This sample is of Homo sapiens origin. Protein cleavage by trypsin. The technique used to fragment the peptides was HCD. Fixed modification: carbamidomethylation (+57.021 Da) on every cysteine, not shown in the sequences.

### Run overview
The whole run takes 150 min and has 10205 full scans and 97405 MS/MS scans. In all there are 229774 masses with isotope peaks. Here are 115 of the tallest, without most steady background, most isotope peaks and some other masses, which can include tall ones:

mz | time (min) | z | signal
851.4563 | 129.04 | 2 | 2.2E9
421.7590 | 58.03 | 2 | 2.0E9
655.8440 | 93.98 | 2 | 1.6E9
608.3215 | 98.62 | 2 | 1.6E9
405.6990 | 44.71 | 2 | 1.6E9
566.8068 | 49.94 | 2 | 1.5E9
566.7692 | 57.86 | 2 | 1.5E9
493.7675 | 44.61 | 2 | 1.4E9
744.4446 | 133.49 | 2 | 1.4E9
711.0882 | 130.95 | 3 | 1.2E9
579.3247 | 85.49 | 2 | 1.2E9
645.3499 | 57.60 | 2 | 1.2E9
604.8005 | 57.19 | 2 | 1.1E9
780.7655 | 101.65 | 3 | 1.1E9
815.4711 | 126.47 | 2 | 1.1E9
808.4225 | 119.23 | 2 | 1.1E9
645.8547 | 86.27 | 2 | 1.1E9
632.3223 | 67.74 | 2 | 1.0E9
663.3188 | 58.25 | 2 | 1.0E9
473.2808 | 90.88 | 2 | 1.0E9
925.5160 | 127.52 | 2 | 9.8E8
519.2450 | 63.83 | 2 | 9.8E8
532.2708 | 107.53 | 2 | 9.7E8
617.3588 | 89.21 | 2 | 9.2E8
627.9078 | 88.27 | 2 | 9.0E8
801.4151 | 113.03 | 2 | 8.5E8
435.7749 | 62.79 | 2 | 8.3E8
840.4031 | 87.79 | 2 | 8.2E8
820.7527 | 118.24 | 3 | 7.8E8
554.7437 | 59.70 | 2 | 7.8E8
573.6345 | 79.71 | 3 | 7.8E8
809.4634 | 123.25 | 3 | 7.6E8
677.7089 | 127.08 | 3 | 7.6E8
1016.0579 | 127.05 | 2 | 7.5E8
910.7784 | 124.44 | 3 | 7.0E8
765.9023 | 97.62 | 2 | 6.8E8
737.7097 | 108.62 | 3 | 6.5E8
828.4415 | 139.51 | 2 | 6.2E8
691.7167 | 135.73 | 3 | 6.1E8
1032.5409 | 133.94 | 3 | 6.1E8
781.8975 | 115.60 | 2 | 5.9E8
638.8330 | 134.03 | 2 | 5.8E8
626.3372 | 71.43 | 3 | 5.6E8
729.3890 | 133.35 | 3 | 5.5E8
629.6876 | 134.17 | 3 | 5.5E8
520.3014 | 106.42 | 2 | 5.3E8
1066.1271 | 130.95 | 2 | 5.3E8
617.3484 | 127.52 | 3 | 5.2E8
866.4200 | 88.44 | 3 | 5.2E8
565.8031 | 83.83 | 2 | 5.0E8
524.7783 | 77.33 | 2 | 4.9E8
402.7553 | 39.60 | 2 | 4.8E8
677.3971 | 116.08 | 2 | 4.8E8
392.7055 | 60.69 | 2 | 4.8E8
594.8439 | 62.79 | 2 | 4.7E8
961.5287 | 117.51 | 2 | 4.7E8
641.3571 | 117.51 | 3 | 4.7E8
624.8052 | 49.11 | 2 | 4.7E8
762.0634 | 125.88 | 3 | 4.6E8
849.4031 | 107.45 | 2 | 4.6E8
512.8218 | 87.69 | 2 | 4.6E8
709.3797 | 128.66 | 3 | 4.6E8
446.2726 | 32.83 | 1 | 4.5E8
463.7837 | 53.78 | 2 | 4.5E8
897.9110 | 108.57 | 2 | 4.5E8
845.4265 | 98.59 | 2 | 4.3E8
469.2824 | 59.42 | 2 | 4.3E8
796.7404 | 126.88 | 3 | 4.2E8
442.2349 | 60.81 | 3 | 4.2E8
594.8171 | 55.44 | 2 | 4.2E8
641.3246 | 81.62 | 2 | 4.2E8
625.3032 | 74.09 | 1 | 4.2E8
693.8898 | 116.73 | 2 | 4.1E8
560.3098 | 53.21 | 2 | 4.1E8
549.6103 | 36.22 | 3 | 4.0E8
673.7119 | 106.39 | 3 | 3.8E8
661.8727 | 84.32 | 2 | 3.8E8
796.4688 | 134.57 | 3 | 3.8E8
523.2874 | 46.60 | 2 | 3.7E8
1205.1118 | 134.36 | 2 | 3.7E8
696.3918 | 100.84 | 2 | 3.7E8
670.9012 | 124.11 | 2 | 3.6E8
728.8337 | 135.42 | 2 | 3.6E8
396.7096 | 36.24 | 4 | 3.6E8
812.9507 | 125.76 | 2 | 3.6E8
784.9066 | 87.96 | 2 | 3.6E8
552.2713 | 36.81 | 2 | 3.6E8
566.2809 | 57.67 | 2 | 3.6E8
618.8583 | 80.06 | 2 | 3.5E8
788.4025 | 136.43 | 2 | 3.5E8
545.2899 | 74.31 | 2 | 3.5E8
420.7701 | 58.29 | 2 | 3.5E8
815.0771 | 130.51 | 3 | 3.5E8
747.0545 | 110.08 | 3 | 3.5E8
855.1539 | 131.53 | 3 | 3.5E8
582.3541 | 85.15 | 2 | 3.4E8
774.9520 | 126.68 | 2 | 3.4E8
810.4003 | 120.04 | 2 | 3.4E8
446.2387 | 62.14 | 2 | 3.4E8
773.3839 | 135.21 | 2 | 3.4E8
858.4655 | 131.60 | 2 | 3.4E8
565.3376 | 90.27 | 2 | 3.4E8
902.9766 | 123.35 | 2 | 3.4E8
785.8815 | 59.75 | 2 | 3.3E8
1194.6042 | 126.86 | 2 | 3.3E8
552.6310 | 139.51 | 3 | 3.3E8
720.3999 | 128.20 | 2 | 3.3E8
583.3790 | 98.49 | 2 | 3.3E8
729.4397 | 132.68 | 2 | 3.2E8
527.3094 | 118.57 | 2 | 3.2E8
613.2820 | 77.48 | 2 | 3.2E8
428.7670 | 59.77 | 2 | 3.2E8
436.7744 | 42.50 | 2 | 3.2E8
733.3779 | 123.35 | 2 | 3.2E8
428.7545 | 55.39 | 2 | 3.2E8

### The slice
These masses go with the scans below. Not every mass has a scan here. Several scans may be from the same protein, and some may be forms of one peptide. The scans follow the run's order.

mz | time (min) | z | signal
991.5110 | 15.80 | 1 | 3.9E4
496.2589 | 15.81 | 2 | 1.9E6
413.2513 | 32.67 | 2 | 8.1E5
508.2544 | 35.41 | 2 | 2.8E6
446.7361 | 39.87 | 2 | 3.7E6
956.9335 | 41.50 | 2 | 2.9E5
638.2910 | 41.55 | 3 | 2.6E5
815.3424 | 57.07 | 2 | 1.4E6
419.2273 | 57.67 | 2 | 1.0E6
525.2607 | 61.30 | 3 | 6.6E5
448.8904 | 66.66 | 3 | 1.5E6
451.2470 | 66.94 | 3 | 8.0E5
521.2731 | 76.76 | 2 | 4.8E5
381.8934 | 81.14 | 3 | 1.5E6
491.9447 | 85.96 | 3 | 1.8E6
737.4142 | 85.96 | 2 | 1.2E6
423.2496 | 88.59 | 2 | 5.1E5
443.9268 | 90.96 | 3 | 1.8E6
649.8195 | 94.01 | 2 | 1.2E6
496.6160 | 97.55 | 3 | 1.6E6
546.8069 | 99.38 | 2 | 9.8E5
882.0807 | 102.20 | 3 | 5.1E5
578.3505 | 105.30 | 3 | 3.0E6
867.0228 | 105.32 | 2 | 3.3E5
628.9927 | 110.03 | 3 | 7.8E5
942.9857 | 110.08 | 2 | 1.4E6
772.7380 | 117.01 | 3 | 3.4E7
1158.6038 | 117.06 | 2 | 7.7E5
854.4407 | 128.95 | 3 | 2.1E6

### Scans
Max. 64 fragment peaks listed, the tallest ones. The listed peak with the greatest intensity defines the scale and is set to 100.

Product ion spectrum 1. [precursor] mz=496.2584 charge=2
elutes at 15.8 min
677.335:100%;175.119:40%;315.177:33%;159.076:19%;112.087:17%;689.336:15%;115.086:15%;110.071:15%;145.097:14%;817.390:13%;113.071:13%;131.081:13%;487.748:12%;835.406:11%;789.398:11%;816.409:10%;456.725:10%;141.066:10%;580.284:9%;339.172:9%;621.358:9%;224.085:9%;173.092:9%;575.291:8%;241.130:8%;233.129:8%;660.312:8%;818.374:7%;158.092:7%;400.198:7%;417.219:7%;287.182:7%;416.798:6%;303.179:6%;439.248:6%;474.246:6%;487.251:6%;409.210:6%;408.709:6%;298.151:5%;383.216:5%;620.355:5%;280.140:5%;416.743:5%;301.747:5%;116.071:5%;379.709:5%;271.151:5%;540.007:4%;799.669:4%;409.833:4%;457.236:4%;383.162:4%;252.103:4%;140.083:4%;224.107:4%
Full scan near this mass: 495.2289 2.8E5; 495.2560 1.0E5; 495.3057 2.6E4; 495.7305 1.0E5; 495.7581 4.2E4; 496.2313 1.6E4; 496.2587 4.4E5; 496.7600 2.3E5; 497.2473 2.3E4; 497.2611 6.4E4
Assignment: GTRPYNQR
Est. probability: 99%
Peaks accounted for:
m/z 677.335: y5
m/z 175.119: y1
m/z 315.177: b3
m/z 159.076: b2
m/z 112.087: Imm-R-NH3
m/z 689.336: b6
m/z 817.390: b7
m/z 131.081: a2
m/z 487.748: prec-NH3++
m/z 789.398: a7
m/z 816.409: y6-NH3
m/z 141.066: b2-H2O
m/z 580.284: y4
m/z 339.172: y5++
m/z 575.291: b5
m/z 660.312: y5-NH3
m/z 158.092: y1-NH3
m/z 400.198: y3-NH3
m/z 417.219: y3
m/z 287.182: a3
m/z 303.179: y2
m/z 487.251: prec-H2O++
m/z 409.210: y6-NH3++ iso1
m/z 408.709: y6-NH3++
m/z 298.151: b3-NH3

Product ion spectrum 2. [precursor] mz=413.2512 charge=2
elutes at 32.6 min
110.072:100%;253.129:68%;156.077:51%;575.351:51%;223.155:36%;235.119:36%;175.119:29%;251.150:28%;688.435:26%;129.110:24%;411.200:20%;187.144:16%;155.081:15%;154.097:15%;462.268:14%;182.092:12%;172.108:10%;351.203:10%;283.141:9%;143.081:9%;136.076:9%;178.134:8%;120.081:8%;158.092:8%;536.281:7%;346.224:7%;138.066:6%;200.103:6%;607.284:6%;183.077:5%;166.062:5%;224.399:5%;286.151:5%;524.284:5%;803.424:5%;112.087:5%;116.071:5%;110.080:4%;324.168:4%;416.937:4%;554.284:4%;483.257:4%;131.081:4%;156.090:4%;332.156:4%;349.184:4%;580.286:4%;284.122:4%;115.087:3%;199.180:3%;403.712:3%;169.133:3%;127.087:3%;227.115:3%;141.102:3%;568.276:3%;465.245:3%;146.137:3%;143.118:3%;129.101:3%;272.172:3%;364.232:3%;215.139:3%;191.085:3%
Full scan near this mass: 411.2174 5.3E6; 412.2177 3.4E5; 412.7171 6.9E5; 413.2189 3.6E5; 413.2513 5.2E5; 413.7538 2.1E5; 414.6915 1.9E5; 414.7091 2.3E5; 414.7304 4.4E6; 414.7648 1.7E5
Assignment: HLILSSR
Est. probability: 98%
Peaks accounted for:
m/z 110.072: Imm-H
m/z 575.351: y5
m/z 223.155: a2
m/z 175.119: y1
m/z 251.150: b2
m/z 688.435: y6
m/z 462.268: y4
m/z 158.092: y1-NH3
m/z 346.224: b3-H2O
m/z 112.087: Imm-R-NH3
m/z 332.156: y3-NH3
m/z 349.184: y3
m/z 364.232: b3

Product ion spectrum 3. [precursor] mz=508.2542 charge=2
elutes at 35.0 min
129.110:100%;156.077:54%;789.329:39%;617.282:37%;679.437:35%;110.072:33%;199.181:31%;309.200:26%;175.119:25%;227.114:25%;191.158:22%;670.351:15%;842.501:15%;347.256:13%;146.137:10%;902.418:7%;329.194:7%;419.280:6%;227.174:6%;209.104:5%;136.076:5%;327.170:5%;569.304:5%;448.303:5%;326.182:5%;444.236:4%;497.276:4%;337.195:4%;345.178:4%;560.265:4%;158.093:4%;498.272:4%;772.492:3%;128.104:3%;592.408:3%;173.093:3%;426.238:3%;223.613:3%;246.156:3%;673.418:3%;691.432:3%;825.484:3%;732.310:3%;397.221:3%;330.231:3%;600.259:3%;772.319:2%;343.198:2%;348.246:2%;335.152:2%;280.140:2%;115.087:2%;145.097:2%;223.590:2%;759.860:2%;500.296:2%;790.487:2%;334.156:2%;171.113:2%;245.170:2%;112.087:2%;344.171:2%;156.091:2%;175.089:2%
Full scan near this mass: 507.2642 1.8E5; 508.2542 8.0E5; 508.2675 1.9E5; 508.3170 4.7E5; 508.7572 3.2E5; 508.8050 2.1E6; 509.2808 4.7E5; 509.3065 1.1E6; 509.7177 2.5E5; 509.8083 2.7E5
Assignment: IIGDGPQCR
Est. probability: 99%
Peaks accounted for:
m/z 789.329: y7
m/z 617.282: y5
m/z 199.181: a2
m/z 175.119: y1
m/z 902.418: y8
m/z 227.174: b2
m/z 560.265: y4
m/z 158.093: y1-NH3
m/z 732.310: y6
m/z 600.259: y5-NH3
m/z 772.319: y7-NH3
m/z 335.152: y2
m/z 112.087: Imm-R-NH3

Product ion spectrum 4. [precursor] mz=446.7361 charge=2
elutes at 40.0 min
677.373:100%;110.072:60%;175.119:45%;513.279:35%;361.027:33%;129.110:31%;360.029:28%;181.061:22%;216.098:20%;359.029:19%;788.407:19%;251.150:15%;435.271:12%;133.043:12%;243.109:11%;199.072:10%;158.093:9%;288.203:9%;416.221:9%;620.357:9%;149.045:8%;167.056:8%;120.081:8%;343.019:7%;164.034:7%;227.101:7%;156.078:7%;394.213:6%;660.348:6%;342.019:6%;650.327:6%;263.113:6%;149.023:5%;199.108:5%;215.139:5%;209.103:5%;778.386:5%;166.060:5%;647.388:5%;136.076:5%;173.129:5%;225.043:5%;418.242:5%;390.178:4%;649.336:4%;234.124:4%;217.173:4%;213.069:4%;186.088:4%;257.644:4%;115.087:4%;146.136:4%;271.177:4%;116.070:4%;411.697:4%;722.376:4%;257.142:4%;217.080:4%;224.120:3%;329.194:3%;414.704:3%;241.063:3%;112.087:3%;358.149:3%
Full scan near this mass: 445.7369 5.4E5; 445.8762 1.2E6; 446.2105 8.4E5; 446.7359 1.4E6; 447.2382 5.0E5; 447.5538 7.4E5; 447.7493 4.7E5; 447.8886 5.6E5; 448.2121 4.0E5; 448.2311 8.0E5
Assignment: SQGGQFLR
Est. probability: 99%
Peaks accounted for:
m/z 677.373: y6
m/z 175.119: y1
m/z 216.098: b2
m/z 788.407: y7-NH3
m/z 435.271: y3
m/z 243.109: QGG internal
m/z 199.072: b2-NH3
m/z 158.093: y1-NH3
m/z 288.203: y2
m/z 620.357: y5
m/z 120.081: Imm-F
m/z 660.348: y6-NH3
m/z 418.242: y3-NH3
m/z 390.178: GGQF internal
m/z 271.177: y2-NH3
m/z 112.087: Imm-R-NH3

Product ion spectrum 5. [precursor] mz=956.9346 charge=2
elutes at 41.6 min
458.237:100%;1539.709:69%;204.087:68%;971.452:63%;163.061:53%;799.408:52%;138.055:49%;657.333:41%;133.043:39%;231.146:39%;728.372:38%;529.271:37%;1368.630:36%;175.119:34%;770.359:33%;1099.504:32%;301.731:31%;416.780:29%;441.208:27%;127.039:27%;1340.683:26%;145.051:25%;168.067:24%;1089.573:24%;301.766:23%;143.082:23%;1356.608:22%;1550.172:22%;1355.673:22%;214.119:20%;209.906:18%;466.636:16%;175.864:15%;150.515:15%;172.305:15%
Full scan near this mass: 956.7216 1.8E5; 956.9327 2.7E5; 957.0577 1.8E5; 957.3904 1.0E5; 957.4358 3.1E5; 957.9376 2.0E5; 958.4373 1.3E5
Assignment: AAACPSGAQQGDAAGAAPGER
Est. probability: 99%
Peaks accounted for:
m/z 458.237: y4
m/z 1539.709: y17
m/z 971.452: y11
m/z 799.408: y9
m/z 657.333: y7
m/z 133.043: Imm-C(cam)
m/z 728.372: y8
m/z 529.271: y5
m/z 175.119: y1
m/z 770.359: y17++
m/z 1099.504: y12
m/z 441.208: y4-NH3
m/z 143.082: b2
m/z 214.119: b3

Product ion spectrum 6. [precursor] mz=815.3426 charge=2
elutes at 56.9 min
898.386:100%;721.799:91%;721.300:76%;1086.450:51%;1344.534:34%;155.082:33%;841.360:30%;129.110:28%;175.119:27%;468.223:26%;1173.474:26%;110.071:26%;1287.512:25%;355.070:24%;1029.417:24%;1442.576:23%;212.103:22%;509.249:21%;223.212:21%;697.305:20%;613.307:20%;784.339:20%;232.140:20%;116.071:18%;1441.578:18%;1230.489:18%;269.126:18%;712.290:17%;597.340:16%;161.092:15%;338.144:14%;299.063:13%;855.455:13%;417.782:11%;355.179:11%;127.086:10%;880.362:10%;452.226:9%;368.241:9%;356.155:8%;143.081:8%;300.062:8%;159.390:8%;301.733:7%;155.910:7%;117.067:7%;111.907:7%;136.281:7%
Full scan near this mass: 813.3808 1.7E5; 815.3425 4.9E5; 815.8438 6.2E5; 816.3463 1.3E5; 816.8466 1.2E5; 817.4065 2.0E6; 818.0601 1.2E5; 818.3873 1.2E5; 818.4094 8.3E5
Assignment: STPGGGSGMGGSGMGGYGR
Est. probability: 99%
Peaks accounted for:
m/z 898.386: y10
m/z 721.799: y17++ iso1
m/z 721.300: y17++
m/z 1086.450: y12
m/z 1344.534: y16
m/z 155.082: PG internal
m/z 841.360: y9
m/z 175.119: y1
m/z 1173.474: y13
m/z 1287.512: y15
m/z 1029.417: y11
m/z 1442.576: y17 iso1
m/z 212.103: PGG internal
m/z 509.249: y5
m/z 697.305: y7
m/z 784.339: y8
m/z 232.140: y2
m/z 1441.578: y17
m/z 1230.489: y14
m/z 269.126: PGGG internal
m/z 712.290: y17-H2O++
m/z 161.092: a2
m/z 127.086: PG-CO internal
m/z 880.362: y10-H2O
m/z 452.226: y4
m/z 356.155: PGGGS internal

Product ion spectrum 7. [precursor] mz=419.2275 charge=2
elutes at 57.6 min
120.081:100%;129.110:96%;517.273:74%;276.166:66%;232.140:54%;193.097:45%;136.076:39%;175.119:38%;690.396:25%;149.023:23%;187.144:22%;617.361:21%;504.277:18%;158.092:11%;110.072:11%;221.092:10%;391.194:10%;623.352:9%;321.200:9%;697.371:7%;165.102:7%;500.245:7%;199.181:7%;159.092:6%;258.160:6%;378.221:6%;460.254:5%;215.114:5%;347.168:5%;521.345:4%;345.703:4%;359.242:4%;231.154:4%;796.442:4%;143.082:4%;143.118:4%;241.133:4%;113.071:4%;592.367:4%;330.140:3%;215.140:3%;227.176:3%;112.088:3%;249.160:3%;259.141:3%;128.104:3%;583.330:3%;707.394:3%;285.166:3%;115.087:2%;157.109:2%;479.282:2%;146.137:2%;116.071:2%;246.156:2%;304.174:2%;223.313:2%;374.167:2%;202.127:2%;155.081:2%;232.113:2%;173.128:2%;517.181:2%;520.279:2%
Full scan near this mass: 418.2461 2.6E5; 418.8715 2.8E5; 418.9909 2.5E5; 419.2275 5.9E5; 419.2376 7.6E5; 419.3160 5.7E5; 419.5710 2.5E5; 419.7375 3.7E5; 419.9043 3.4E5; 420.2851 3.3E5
Assignment: GYIIDTR
Est. probability: 99%
Peaks accounted for:
m/z 276.166: y2
m/z 193.097: a2
m/z 136.076: Imm-Y
m/z 175.119: y1
m/z 617.361: y5
m/z 504.277: y4
m/z 158.092: y1-NH3
m/z 221.092: b2
m/z 391.194: y3
m/z 112.088: Imm-R-NH3
m/z 259.141: y2-NH3
m/z 157.109: y1-H2O
m/z 374.167: y3-NH3

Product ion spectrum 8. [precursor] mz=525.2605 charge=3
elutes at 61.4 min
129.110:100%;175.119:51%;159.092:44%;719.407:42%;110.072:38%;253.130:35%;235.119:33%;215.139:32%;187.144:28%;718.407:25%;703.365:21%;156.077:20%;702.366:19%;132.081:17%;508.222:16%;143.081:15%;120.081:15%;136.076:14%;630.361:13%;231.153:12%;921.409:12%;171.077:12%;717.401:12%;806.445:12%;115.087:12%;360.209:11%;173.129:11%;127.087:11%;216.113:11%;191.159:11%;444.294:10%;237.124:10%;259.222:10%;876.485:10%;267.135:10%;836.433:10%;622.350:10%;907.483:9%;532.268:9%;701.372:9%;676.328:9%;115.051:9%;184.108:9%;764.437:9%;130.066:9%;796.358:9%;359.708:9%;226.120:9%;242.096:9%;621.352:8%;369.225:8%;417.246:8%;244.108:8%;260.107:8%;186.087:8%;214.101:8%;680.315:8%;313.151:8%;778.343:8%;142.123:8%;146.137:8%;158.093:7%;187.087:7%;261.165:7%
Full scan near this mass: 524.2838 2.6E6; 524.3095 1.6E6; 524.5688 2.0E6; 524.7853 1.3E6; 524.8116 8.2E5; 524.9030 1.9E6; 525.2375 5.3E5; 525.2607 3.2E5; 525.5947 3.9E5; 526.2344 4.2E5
Assignment: unassigned

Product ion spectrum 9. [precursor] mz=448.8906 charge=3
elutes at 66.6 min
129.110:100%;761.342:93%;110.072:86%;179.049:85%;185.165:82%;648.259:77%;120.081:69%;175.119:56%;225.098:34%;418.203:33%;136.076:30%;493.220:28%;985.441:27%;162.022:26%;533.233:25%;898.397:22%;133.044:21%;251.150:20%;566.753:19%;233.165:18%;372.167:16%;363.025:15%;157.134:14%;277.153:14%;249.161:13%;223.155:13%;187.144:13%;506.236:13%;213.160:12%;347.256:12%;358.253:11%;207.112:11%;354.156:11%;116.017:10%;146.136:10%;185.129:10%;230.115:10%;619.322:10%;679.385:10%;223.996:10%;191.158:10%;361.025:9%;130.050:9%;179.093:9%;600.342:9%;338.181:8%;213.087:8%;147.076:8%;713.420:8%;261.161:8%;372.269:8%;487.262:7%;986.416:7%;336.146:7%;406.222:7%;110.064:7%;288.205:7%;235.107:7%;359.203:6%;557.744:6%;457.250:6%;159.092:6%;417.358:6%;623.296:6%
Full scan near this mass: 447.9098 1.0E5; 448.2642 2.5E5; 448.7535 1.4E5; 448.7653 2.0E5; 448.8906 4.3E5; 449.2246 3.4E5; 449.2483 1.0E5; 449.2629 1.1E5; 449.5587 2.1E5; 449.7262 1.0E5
Assignment: VLFSHLDDNER
Est. probability: 99%
Peaks accounted for:
m/z 761.342: y6
m/z 110.072: Imm-H
m/z 185.165: a2
m/z 648.259: y5
m/z 120.081: Imm-F
m/z 175.119: y1
m/z 225.098: SH internal
m/z 418.203: y3
m/z 493.220: y8++
m/z 985.441: y8
m/z 533.233: y4
m/z 898.397: y7
m/z 251.150: HL internal
m/z 566.753: y9++
m/z 233.165: LF-CO internal
m/z 372.167: y6-H2O++
m/z 223.155: HL-CO internal
m/z 213.160: b2
m/z 207.112: FS-CO internal
m/z 338.181: SHL internal
m/z 261.161: LF internal
m/z 235.107: FS internal
m/z 557.744: y9-H2O++
m/z 623.296: y10++

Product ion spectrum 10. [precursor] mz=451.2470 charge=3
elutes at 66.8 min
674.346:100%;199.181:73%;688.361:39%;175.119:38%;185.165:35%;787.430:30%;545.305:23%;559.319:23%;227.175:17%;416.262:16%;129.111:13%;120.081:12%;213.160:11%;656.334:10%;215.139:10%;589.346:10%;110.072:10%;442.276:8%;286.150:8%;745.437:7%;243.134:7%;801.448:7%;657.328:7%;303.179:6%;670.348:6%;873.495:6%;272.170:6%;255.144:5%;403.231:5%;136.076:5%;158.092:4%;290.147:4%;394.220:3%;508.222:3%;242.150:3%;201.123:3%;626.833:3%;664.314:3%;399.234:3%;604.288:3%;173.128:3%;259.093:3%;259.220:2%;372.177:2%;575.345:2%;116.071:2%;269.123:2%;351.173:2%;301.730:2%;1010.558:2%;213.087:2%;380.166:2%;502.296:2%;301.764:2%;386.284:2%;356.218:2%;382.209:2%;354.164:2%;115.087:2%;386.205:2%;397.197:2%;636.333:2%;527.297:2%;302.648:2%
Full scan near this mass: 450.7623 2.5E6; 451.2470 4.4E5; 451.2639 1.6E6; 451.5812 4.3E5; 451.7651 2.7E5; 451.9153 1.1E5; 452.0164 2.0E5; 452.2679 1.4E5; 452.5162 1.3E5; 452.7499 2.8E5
Assignment: VGGQHQGVFGLPR
Est. probability: 99%
Peaks accounted for:
m/z 175.119: y1
m/z 120.081: Imm-F
m/z 589.346: y5
m/z 110.072: Imm-H
m/z 442.276: y4
m/z 745.437: y7
m/z 873.495: y8
m/z 272.170: y2
m/z 255.144: y2-NH3
m/z 158.092: y1-NH3
m/z 626.833: y12++
m/z 664.314: b7
m/z 1010.558: y9

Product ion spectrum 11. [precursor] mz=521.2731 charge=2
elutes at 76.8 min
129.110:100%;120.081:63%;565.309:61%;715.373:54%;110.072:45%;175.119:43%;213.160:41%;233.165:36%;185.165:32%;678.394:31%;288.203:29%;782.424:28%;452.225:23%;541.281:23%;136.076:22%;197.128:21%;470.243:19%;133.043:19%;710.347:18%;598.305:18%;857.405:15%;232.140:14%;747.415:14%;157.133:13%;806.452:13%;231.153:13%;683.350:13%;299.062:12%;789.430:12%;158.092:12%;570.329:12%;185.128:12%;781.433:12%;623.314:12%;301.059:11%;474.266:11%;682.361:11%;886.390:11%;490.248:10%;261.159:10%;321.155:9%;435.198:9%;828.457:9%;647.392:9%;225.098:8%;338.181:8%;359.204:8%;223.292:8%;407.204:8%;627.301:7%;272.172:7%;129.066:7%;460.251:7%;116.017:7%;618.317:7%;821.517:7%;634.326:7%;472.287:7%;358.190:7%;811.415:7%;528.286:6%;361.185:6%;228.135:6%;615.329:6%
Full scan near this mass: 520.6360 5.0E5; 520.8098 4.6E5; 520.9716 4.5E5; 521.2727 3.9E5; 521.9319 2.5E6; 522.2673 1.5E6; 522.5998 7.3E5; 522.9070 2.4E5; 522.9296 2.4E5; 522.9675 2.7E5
Assignment: LAFSYTPSR
Est. probability: 99%
Peaks accounted for:
m/z 120.081: Imm-F
m/z 175.119: y1
m/z 136.076: Imm-Y
m/z 710.347: y6
m/z 157.133: a2
m/z 158.092: y1-NH3
m/z 185.128: b2
m/z 623.314: y5
m/z 359.204: y3
m/z 460.251: y4

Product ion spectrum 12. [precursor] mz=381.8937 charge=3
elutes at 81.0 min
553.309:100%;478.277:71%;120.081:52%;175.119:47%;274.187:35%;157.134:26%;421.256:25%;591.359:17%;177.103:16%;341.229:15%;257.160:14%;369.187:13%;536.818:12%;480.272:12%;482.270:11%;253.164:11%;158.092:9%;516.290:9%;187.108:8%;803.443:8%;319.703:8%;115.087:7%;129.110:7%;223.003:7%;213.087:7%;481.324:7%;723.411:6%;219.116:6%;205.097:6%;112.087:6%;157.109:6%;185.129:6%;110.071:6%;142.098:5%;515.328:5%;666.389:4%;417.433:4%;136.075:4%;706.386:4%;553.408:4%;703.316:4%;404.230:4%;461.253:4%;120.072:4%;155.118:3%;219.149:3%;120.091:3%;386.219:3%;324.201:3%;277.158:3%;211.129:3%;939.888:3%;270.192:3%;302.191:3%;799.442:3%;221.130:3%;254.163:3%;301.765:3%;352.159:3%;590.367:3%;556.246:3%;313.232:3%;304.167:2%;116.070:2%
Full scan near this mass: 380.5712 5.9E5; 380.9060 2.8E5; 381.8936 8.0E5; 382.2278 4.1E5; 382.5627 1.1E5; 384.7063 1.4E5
Assignment: ALRPDLGFVR
Est. probability: 99%
Peaks accounted for:
m/z 553.309: b5
m/z 478.277: y4
m/z 120.081: Imm-F
m/z 175.119: y1
m/z 274.187: y2
m/z 157.134: a2
m/z 421.256: y3
m/z 591.359: y5
m/z 177.103: GF-CO internal
m/z 341.229: b3
m/z 257.160: y2-NH3
m/z 369.187: RPD internal
m/z 536.818: y9++
m/z 480.272: y8++
m/z 482.270: LRPD internal
m/z 158.092: y1-NH3
m/z 803.443: y7
m/z 213.087: PD internal
m/z 723.411: b7
m/z 205.097: GF internal
m/z 112.087: Imm-R-NH3
m/z 157.109: y1-H2O
m/z 185.129: b2
m/z 666.389: b6
m/z 706.386: y6
m/z 404.230: y3-NH3
m/z 461.253: y4-NH3
m/z 324.201: b3-NH3
m/z 277.158: b5++
m/z 211.129: y3++
m/z 270.192: LR internal
m/z 254.163: RP internal
m/z 313.232: a3
m/z 304.167: GFV internal

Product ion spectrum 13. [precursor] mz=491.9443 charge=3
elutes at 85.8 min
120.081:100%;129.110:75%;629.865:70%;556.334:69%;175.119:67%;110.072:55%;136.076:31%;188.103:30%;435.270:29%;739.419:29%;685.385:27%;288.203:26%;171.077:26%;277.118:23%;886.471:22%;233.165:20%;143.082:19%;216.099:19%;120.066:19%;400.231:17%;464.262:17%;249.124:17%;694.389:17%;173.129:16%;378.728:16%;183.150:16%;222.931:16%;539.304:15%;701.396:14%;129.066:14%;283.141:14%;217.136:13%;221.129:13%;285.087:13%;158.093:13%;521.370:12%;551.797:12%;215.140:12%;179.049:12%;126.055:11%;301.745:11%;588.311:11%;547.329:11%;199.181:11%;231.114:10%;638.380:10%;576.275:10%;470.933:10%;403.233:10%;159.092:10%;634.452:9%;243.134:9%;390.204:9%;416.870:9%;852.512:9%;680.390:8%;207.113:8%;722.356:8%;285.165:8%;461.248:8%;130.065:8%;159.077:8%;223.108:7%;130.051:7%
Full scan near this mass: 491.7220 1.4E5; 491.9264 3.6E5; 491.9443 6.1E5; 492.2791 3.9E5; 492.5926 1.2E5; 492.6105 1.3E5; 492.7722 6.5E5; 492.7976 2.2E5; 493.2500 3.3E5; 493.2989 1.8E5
Assignment: NTFELITVRPQR
Est. probability: 99%
Peaks accounted for:
m/z 120.081: Imm-F
m/z 629.865: y10++
m/z 556.334: y4
m/z 175.119: y1
m/z 188.103: a2
m/z 435.270: y7++
m/z 739.419: y6-NH3
m/z 277.118: FE internal
m/z 216.099: b2
m/z 400.231: y3
m/z 249.124: TF internal
m/z 378.728: y6++
m/z 539.304: y4-NH3
m/z 221.129: TF-CO internal
m/z 158.093: y1-NH3
m/z 215.140: IT internal
m/z 547.329: y9-H2O++
m/z 231.114: TF-H2O internal
m/z 638.380: y5-NH3
m/z 243.134: EL internal
m/z 390.204: FEL internal
m/z 852.512: y7-NH3
m/z 680.390: y11++

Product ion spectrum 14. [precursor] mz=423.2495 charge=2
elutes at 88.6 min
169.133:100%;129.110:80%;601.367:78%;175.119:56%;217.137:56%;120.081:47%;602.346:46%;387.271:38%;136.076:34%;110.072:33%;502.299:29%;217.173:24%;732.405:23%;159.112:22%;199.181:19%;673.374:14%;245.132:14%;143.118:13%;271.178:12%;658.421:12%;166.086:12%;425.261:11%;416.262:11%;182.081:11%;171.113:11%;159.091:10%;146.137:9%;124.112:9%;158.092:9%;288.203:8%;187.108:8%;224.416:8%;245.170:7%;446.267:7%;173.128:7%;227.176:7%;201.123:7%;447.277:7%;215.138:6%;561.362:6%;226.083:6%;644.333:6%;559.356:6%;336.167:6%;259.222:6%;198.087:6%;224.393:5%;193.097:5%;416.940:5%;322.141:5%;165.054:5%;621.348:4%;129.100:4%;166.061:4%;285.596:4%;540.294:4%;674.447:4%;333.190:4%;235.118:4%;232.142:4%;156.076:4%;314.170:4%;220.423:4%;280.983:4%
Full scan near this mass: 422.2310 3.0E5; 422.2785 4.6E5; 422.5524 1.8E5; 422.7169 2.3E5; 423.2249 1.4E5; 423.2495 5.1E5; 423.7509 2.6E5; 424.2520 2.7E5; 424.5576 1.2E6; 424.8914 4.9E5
Assignment: LMVDVLR
Est. probability: 99%
Peaks accounted for:
m/z 601.367: y5
m/z 175.119: y1
m/z 217.137: a2
m/z 387.271: y3
m/z 502.299: y4
m/z 732.405: y6
m/z 245.132: b2
m/z 271.178: y2-NH3
m/z 158.092: y1-NH3
m/z 288.203: y2
m/z 314.170: VDV internal

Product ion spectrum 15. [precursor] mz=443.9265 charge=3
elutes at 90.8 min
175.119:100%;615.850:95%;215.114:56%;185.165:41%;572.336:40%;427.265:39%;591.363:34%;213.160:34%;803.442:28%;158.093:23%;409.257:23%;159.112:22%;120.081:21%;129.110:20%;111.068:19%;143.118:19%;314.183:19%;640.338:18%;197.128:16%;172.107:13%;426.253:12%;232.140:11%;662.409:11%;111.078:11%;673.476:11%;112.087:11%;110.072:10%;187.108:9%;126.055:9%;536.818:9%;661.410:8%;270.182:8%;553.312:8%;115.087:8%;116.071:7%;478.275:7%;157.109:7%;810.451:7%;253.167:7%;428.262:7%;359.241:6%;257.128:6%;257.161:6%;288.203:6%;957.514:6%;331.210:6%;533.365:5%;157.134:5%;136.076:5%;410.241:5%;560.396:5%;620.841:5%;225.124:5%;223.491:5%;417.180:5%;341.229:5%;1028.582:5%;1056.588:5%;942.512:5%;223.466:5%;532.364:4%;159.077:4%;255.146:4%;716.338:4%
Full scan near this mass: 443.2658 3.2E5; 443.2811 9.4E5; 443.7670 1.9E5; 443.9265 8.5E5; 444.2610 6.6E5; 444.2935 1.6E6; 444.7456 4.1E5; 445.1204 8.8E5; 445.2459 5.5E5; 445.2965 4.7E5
Compared with scan 12, the neutral mass is about 186.10 Da heavier. Shared peaks include that scan's y1, y4, y5, y7 and y9++.
Assignment: VSALRPDLGFVR
Est. probability: 99%
Peaks accounted for:
m/z 175.119: y1
m/z 615.850: y11++
m/z 572.336: y10++
m/z 591.363: y5
m/z 803.442: y7
m/z 158.093: y1-NH3
m/z 159.112: a2
m/z 120.081: Imm-F
m/z 112.087: Imm-R-NH3
m/z 187.108: b2
m/z 536.818: y9++
m/z 478.275: y4
m/z 157.109: y1-H2O
m/z 428.262: SALR internal
m/z 257.161: y2-NH3
m/z 341.229: ALR internal
m/z 1056.588: b10
m/z 942.512: y8-NH3
m/z 159.077: SA internal

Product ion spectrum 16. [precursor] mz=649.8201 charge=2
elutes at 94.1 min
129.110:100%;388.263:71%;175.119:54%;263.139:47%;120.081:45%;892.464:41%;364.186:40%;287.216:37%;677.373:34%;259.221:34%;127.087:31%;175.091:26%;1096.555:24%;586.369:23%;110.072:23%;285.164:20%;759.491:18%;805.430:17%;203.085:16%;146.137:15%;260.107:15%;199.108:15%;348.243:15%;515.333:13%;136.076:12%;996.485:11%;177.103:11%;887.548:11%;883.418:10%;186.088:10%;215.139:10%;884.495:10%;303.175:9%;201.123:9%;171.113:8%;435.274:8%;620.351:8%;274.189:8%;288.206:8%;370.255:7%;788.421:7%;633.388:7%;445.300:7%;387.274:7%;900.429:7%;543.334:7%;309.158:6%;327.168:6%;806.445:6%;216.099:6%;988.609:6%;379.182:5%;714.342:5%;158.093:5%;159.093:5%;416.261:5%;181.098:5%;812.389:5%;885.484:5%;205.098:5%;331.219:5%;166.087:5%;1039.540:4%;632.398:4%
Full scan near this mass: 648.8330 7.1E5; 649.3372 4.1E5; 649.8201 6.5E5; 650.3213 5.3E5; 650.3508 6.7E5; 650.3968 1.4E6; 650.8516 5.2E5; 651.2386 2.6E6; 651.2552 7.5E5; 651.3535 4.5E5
Against scan 4, the neutral mass is about 406.17 Da heavier. Recurring here: that scan's y1, y2, y3, y5 and y6.
Assignment: AMGFSQGGQFLR
Est. probability: 99%
Peaks accounted for:
m/z 175.119: y1
m/z 120.081: Imm-F
m/z 892.464: y8
m/z 677.373: y6
m/z 175.091: a2
m/z 1096.555: y10
m/z 805.430: y7
m/z 203.085: b2
m/z 260.107: b3
m/z 435.274: y3
m/z 620.351: y5
m/z 288.206: y2
m/z 158.093: y1-NH3
m/z 1039.540: y9

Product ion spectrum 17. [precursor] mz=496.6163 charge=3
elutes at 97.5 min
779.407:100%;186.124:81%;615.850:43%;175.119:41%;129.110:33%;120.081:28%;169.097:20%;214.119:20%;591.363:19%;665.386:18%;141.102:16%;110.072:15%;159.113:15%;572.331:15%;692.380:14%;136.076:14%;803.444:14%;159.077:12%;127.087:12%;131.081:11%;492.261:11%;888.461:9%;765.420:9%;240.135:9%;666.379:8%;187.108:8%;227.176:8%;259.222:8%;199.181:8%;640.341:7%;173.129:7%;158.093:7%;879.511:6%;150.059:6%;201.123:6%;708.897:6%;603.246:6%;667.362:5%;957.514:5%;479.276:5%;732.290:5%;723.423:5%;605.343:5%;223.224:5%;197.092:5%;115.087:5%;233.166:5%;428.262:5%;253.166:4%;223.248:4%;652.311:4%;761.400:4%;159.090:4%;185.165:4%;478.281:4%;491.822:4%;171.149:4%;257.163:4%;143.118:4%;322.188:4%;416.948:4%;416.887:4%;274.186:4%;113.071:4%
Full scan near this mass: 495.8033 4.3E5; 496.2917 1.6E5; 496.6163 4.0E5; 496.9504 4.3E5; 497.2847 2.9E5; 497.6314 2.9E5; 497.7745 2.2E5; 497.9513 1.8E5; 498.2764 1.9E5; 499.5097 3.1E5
Against scan 15, this peptide measures about 158.07 Da heavier. Recurring here: that scan's y1, y4, y5, y7, y10++ and y11++.
Assignment: ASVSALRPDLGFVR
Est. probability: 99%
Peaks accounted for:
m/z 615.850: y11++
m/z 175.119: y1
m/z 120.081: Imm-F
m/z 591.363: y5
m/z 665.386: y12++
m/z 572.331: y10++
m/z 803.444: y7
m/z 159.077: b2
m/z 131.081: a2
m/z 765.420: b8-NH3
m/z 240.135: b3-H2O
m/z 158.093: y1-NH3
m/z 708.897: y13++
m/z 428.262: SALR internal
m/z 478.281: y4
m/z 257.163: y2-NH3
m/z 274.186: y2

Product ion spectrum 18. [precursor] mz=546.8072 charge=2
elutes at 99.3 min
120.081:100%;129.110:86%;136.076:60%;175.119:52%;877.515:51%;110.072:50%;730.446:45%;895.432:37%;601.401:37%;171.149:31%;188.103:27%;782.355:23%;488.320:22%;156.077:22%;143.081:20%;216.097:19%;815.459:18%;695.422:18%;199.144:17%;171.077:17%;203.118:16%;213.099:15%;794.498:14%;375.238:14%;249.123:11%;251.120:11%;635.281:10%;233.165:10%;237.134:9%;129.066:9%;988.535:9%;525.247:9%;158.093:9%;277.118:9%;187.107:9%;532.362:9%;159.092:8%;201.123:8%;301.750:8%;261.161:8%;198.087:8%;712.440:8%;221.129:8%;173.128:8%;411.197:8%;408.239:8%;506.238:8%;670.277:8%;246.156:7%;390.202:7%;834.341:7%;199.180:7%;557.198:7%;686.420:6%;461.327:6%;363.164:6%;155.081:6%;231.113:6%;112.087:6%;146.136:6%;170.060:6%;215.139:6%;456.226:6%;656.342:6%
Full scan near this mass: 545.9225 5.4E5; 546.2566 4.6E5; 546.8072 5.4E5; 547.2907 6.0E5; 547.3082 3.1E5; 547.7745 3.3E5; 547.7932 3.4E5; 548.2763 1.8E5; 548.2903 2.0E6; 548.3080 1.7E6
Assignment: NTFELITVR
Est. probability: 99%
Peaks accounted for:
m/z 120.081: Imm-F
m/z 175.119: y1
m/z 877.515: y7
m/z 730.446: y6
m/z 601.401: y5
m/z 188.103: a2
m/z 488.320: y4
m/z 216.097: b2
m/z 375.238: y3
m/z 158.093: y1-NH3
m/z 198.087: b2-H2O
m/z 712.440: y6-H2O
m/z 390.202: FEL internal
m/z 363.164: b3
m/z 112.087: Imm-R-NH3

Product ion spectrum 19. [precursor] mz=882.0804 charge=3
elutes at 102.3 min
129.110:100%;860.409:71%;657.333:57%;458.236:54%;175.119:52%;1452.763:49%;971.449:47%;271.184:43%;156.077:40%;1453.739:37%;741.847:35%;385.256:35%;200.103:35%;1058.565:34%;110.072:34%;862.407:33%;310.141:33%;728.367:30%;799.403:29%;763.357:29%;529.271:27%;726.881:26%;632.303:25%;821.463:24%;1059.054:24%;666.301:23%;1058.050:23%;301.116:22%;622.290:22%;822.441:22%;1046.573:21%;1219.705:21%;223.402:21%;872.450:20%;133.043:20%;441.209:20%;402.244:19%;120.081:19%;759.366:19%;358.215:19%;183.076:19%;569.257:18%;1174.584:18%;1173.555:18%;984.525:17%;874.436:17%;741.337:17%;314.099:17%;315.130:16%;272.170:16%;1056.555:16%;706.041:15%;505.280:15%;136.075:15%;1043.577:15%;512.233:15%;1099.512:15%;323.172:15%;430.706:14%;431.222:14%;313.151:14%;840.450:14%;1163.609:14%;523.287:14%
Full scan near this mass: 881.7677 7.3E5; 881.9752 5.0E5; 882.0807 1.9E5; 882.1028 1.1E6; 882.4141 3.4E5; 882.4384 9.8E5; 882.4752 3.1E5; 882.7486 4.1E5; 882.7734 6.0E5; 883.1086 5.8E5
Compared with scan 5, this peptide measures about 731.36 Da heavier. Shared peaks include scan 5's y1, y4, y5, y7, y8, y9, y11 and y12. Moved by the same mass: that scan's b2 to 874.436 (b8 here).
Assignment: FLCTPLAAACPSGAQQGDAAGAAPGER
Est. probability: 90%
Peaks accounted for:
m/z 657.333: y7
m/z 458.236: y4
m/z 175.119: y1
m/z 971.449: y11
m/z 200.103: AAG internal
m/z 728.367: y8
m/z 799.403: y9
m/z 529.271: y5
m/z 301.116: QGD internal
m/z 133.043: Imm-C(cam)
m/z 441.209: y4-NH3
m/z 120.081: Imm-F
m/z 874.436: b8
m/z 315.130: GDAA internal
m/z 1099.512: y12
m/z 313.151: PSGA internal

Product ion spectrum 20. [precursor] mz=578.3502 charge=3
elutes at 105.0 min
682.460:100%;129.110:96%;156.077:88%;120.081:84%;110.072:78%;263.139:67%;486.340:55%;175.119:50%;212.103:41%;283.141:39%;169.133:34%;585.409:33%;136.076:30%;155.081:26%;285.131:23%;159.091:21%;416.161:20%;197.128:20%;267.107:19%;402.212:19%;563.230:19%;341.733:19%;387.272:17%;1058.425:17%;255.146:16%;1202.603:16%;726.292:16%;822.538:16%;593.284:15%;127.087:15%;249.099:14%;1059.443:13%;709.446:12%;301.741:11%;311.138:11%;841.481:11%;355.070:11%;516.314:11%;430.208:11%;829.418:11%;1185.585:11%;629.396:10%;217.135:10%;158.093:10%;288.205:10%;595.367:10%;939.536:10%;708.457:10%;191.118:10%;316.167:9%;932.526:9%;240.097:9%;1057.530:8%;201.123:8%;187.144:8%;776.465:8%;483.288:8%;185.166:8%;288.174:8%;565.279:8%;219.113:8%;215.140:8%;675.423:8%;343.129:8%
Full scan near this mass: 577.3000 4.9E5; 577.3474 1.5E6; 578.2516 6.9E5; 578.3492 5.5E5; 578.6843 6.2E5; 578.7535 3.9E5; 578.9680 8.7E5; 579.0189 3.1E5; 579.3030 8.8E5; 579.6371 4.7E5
Assignment: LPLHTLTSSTPVVLVR
Est. probability: 90%
Peaks accounted for:
m/z 682.460: y6
m/z 110.072: Imm-H
m/z 486.340: y4
m/z 175.119: y1
m/z 585.409: y5
m/z 341.733: y6++
m/z 387.272: y3
m/z 158.093: y1-NH3
m/z 932.526: b9-H2O
m/z 776.465: b7
m/z 675.423: b6

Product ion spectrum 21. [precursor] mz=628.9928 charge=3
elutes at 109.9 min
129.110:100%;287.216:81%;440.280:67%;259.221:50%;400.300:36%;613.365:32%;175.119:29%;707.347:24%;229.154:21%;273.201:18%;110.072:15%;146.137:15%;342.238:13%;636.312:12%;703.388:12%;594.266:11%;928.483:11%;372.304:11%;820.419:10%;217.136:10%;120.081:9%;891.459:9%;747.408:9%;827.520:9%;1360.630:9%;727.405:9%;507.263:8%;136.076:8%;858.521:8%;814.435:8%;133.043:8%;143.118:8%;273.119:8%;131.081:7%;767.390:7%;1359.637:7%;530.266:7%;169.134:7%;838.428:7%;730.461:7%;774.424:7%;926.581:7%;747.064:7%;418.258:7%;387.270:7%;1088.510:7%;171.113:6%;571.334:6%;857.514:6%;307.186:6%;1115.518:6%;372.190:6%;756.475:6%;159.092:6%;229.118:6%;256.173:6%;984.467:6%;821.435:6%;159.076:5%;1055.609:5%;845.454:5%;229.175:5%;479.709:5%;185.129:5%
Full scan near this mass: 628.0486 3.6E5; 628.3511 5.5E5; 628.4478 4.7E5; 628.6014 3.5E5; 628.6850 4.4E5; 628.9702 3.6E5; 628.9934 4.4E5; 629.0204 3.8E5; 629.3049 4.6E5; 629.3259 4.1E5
Assignment: SAGGVLAGALCNSNPELVR
Est. probability: 99%
Peaks accounted for:
m/z 613.365: y5
m/z 175.119: y1
m/z 928.483: y8
m/z 727.405: y6
m/z 814.435: y7
m/z 133.043: Imm-C(cam)
m/z 273.119: b4
m/z 131.081: a2
m/z 387.270: y3
m/z 1088.510: y9
m/z 307.186: y5++
m/z 372.190: b5
m/z 159.076: b2

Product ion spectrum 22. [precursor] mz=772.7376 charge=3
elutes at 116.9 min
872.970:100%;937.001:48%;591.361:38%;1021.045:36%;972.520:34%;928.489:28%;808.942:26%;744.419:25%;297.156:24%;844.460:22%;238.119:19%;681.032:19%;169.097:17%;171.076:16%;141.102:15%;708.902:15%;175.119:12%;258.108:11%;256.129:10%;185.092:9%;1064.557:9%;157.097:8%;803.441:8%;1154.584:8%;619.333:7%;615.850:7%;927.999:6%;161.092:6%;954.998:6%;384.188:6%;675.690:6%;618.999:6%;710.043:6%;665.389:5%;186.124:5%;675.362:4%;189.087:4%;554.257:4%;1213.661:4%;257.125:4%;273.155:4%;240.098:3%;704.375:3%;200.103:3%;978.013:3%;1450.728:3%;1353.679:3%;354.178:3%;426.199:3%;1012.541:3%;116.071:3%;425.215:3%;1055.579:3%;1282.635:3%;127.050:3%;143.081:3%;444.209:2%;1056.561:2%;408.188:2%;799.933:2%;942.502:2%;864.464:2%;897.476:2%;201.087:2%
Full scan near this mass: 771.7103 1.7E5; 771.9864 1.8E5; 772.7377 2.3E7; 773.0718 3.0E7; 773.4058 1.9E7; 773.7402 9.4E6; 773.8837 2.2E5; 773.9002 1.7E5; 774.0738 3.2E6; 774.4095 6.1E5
Relative to scan 17, the neutral mass is about 828.36 Da heavier. Shared peaks include scan 17's y1, y5, y7, y11++, y12++ and y13++.
Assignment: TSSPAQGAEASVSALRPDLGFVR
Est. probability: 99%
Peaks accounted for:
m/z 872.970: y17++
m/z 937.001: y18++
m/z 591.361: y5
m/z 1021.045: y20++
m/z 972.520: y19++
m/z 928.489: y18-NH3++
m/z 808.942: y15++
m/z 744.419: y14++
m/z 297.156: PAQ internal
m/z 844.460: y16++
m/z 238.119: SPA-H2O internal
m/z 681.032: y20+++
m/z 169.097: PA internal
m/z 171.076: b2-H2O
m/z 141.102: PA-CO internal
m/z 708.902: y13++
m/z 175.119: y1
m/z 258.108: b3-H2O
m/z 256.129: SPA internal
m/z 185.092: SP internal
m/z 1064.557: y21++
m/z 157.097: SP-CO internal
m/z 803.441: y7
m/z 615.850: y11++
m/z 927.999: y18-H2O++
m/z 161.092: a2
m/z 384.188: SPAQ internal
m/z 710.043: y21+++
m/z 665.389: y12++
m/z 189.087: b2
m/z 554.257: b6-H2O
m/z 1213.661: y11-NH3
m/z 257.125: AQG internal
m/z 200.103: AQ internal
m/z 354.178: PAQG internal
m/z 426.199: b5-H2O
m/z 1012.541: y20-NH3++
m/z 425.215: PAQGA internal
m/z 444.209: b5
m/z 799.933: y15-H2O++
m/z 864.464: y17-NH3++
m/z 201.087: AE internal

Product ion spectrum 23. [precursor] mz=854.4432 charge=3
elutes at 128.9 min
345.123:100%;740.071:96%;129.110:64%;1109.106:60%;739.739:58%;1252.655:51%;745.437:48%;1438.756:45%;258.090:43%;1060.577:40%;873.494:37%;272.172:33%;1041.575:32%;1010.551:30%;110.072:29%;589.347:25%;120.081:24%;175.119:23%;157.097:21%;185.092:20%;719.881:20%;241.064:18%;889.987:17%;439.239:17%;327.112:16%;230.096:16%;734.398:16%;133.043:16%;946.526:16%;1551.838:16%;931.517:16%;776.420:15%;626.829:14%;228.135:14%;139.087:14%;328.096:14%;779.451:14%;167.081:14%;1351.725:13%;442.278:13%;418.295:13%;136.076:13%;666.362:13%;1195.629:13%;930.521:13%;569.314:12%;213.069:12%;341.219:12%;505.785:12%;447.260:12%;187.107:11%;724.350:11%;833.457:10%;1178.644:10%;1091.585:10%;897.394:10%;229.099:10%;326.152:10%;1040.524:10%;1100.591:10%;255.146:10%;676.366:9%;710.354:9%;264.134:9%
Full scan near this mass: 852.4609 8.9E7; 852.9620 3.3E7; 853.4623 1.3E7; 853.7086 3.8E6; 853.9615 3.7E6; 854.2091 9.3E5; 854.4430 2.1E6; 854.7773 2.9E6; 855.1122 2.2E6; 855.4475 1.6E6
Compared with scan 10, this peptide measures about 1209.59 Da heavier. Recurring here: scan 10's y1, y2, y4, y5, y7, y8, y9 and y12++.
Assignment: CPSPPMINLISVGGQHQGVFGLPR
Est. probability: 99%
Peaks accounted for:
m/z 345.123: b3
m/z 740.071: y21+++ iso1
m/z 1109.106: y21++
m/z 739.739: y21+++
m/z 1252.655: y12
m/z 745.437: y7
m/z 1438.756: y14
m/z 258.090: b2
m/z 1060.577: y20++
m/z 873.494: y8
m/z 272.172: y2
m/z 1010.551: y9
m/z 110.072: Imm-H
m/z 589.347: y5
m/z 120.081: Imm-F
m/z 175.119: y1
m/z 157.097: VG internal
m/z 185.092: PS internal
m/z 719.881: y14++
m/z 889.987: y17++
m/z 439.239: PPMI internal
m/z 327.112: b3-H2O
m/z 230.096: a2
m/z 133.043: a1
m/z 946.526: y18++
m/z 1551.838: y15
m/z 776.420: y15++
m/z 626.829: y12++
m/z 228.135: IN internal
m/z 167.081: PS-H2O internal
m/z 1351.725: y13
m/z 442.278: y4
m/z 666.362: PPMINL internal
m/z 1195.629: y11
m/z 569.314: PMINL internal
m/z 341.219: INL internal
m/z 505.785: y9++
m/z 187.107: SV internal
m/z 897.394: b8
m/z 229.099: PM internal
m/z 326.152: PPM internal
m/z 1100.591: y21-NH3++
m/z 255.146: y2-NH3
m/z 676.366: y13++

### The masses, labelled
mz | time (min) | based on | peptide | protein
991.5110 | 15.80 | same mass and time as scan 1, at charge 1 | GTRPYNQR | PLLP
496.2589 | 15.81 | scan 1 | GTRPYNQR | PLLP
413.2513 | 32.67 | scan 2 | HLILSSR | MTMR9 (or a close relative)
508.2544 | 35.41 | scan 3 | IIGDGPQCR | KPNA3 (or a close relative)
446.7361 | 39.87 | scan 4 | SQGGQFLR | PPT1
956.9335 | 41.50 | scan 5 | AAACPSGAQQGDAAGAAPGER | NPTXR
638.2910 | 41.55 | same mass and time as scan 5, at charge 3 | AAACPSGAQQGDAAGAAPGER | NPTXR
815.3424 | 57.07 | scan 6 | STPGGGSGMGGSGMGGYGR | HNRNPH3
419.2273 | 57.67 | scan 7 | GYIIDTR | MTMR9
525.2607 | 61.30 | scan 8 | not assigned | -
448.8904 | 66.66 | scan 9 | VLFSHLDDNER | PRKAR1A
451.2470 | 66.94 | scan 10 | VGGQHQGVFGLPR | PPT1
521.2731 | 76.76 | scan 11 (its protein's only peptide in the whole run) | LAFSYTPSR | KCNN3 (rests on one peptide)
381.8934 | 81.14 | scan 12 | ALRPDLGFVR | PLLP
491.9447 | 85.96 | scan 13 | NTFELITVRPQR | ANLN
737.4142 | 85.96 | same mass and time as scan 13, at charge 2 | NTFELITVRPQR | ANLN
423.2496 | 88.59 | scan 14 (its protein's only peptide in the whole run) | LMVDVLR | ITPKB (rests on one peptide)
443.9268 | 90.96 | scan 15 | VSALRPDLGFVR | PLLP
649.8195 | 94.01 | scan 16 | AMGFSQGGQFLR | PPT1
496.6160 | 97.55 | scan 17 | ASVSALRPDLGFVR | PLLP
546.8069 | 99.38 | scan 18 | NTFELITVR | ANLN
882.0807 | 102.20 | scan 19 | FLCTPLAAACPSGAQQGDAAGAAPGER | NPTXR
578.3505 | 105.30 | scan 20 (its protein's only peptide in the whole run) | LPLHTLTSSTPVVLVR | TMEM11 (rests on one peptide)
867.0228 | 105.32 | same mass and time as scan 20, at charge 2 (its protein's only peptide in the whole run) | LPLHTLTSSTPVVLVR | TMEM11 (rests on one peptide)
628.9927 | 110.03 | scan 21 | SAGGVLAGALCNSNPELVR | PREPL
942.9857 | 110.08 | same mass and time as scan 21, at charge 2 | SAGGVLAGALCNSNPELVR | PREPL
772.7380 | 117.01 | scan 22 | TSSPAQGAEASVSALRPDLGFVR | PLLP
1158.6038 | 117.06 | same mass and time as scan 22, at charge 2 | TSSPAQGAEASVSALRPDLGFVR | PLLP
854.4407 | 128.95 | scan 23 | CPSPPMINLISVGGQHQGVFGLPR | PPT1

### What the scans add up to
- Scans 1, 12, 15, 17 and 22: 5 peptides of Plasmolipin (PLLP, Q9Y342). These scans cover residues 12-34 and 133-140 of its 182 residues.
- Scans 2 and 7: 2 peptides of Myotubularin-related protein 9 (MTMR9, Q96QG7). These scans cover residues 35-41 and 231-237 of its 549 residues. 1 of the peptides could also come from a close relative.
- Scans 4, 10, 16 and 23: 4 peptides of Palmitoyl-protein thioesterase 1 (PPT1, P50897). These scans cover residues 111-122 and 128-151 of its 306 residues.
- Scans 5 and 19: 2 peptides of Neuronal pentraxin receptor (NPTXR, O95502). These scans cover residues 94-120 of its 500 residues.
- Scans 13 and 18: 2 peptides of Anillin (ANLN, Q9NQW6). These scans cover residues 1054-1065 of its 1124 residues.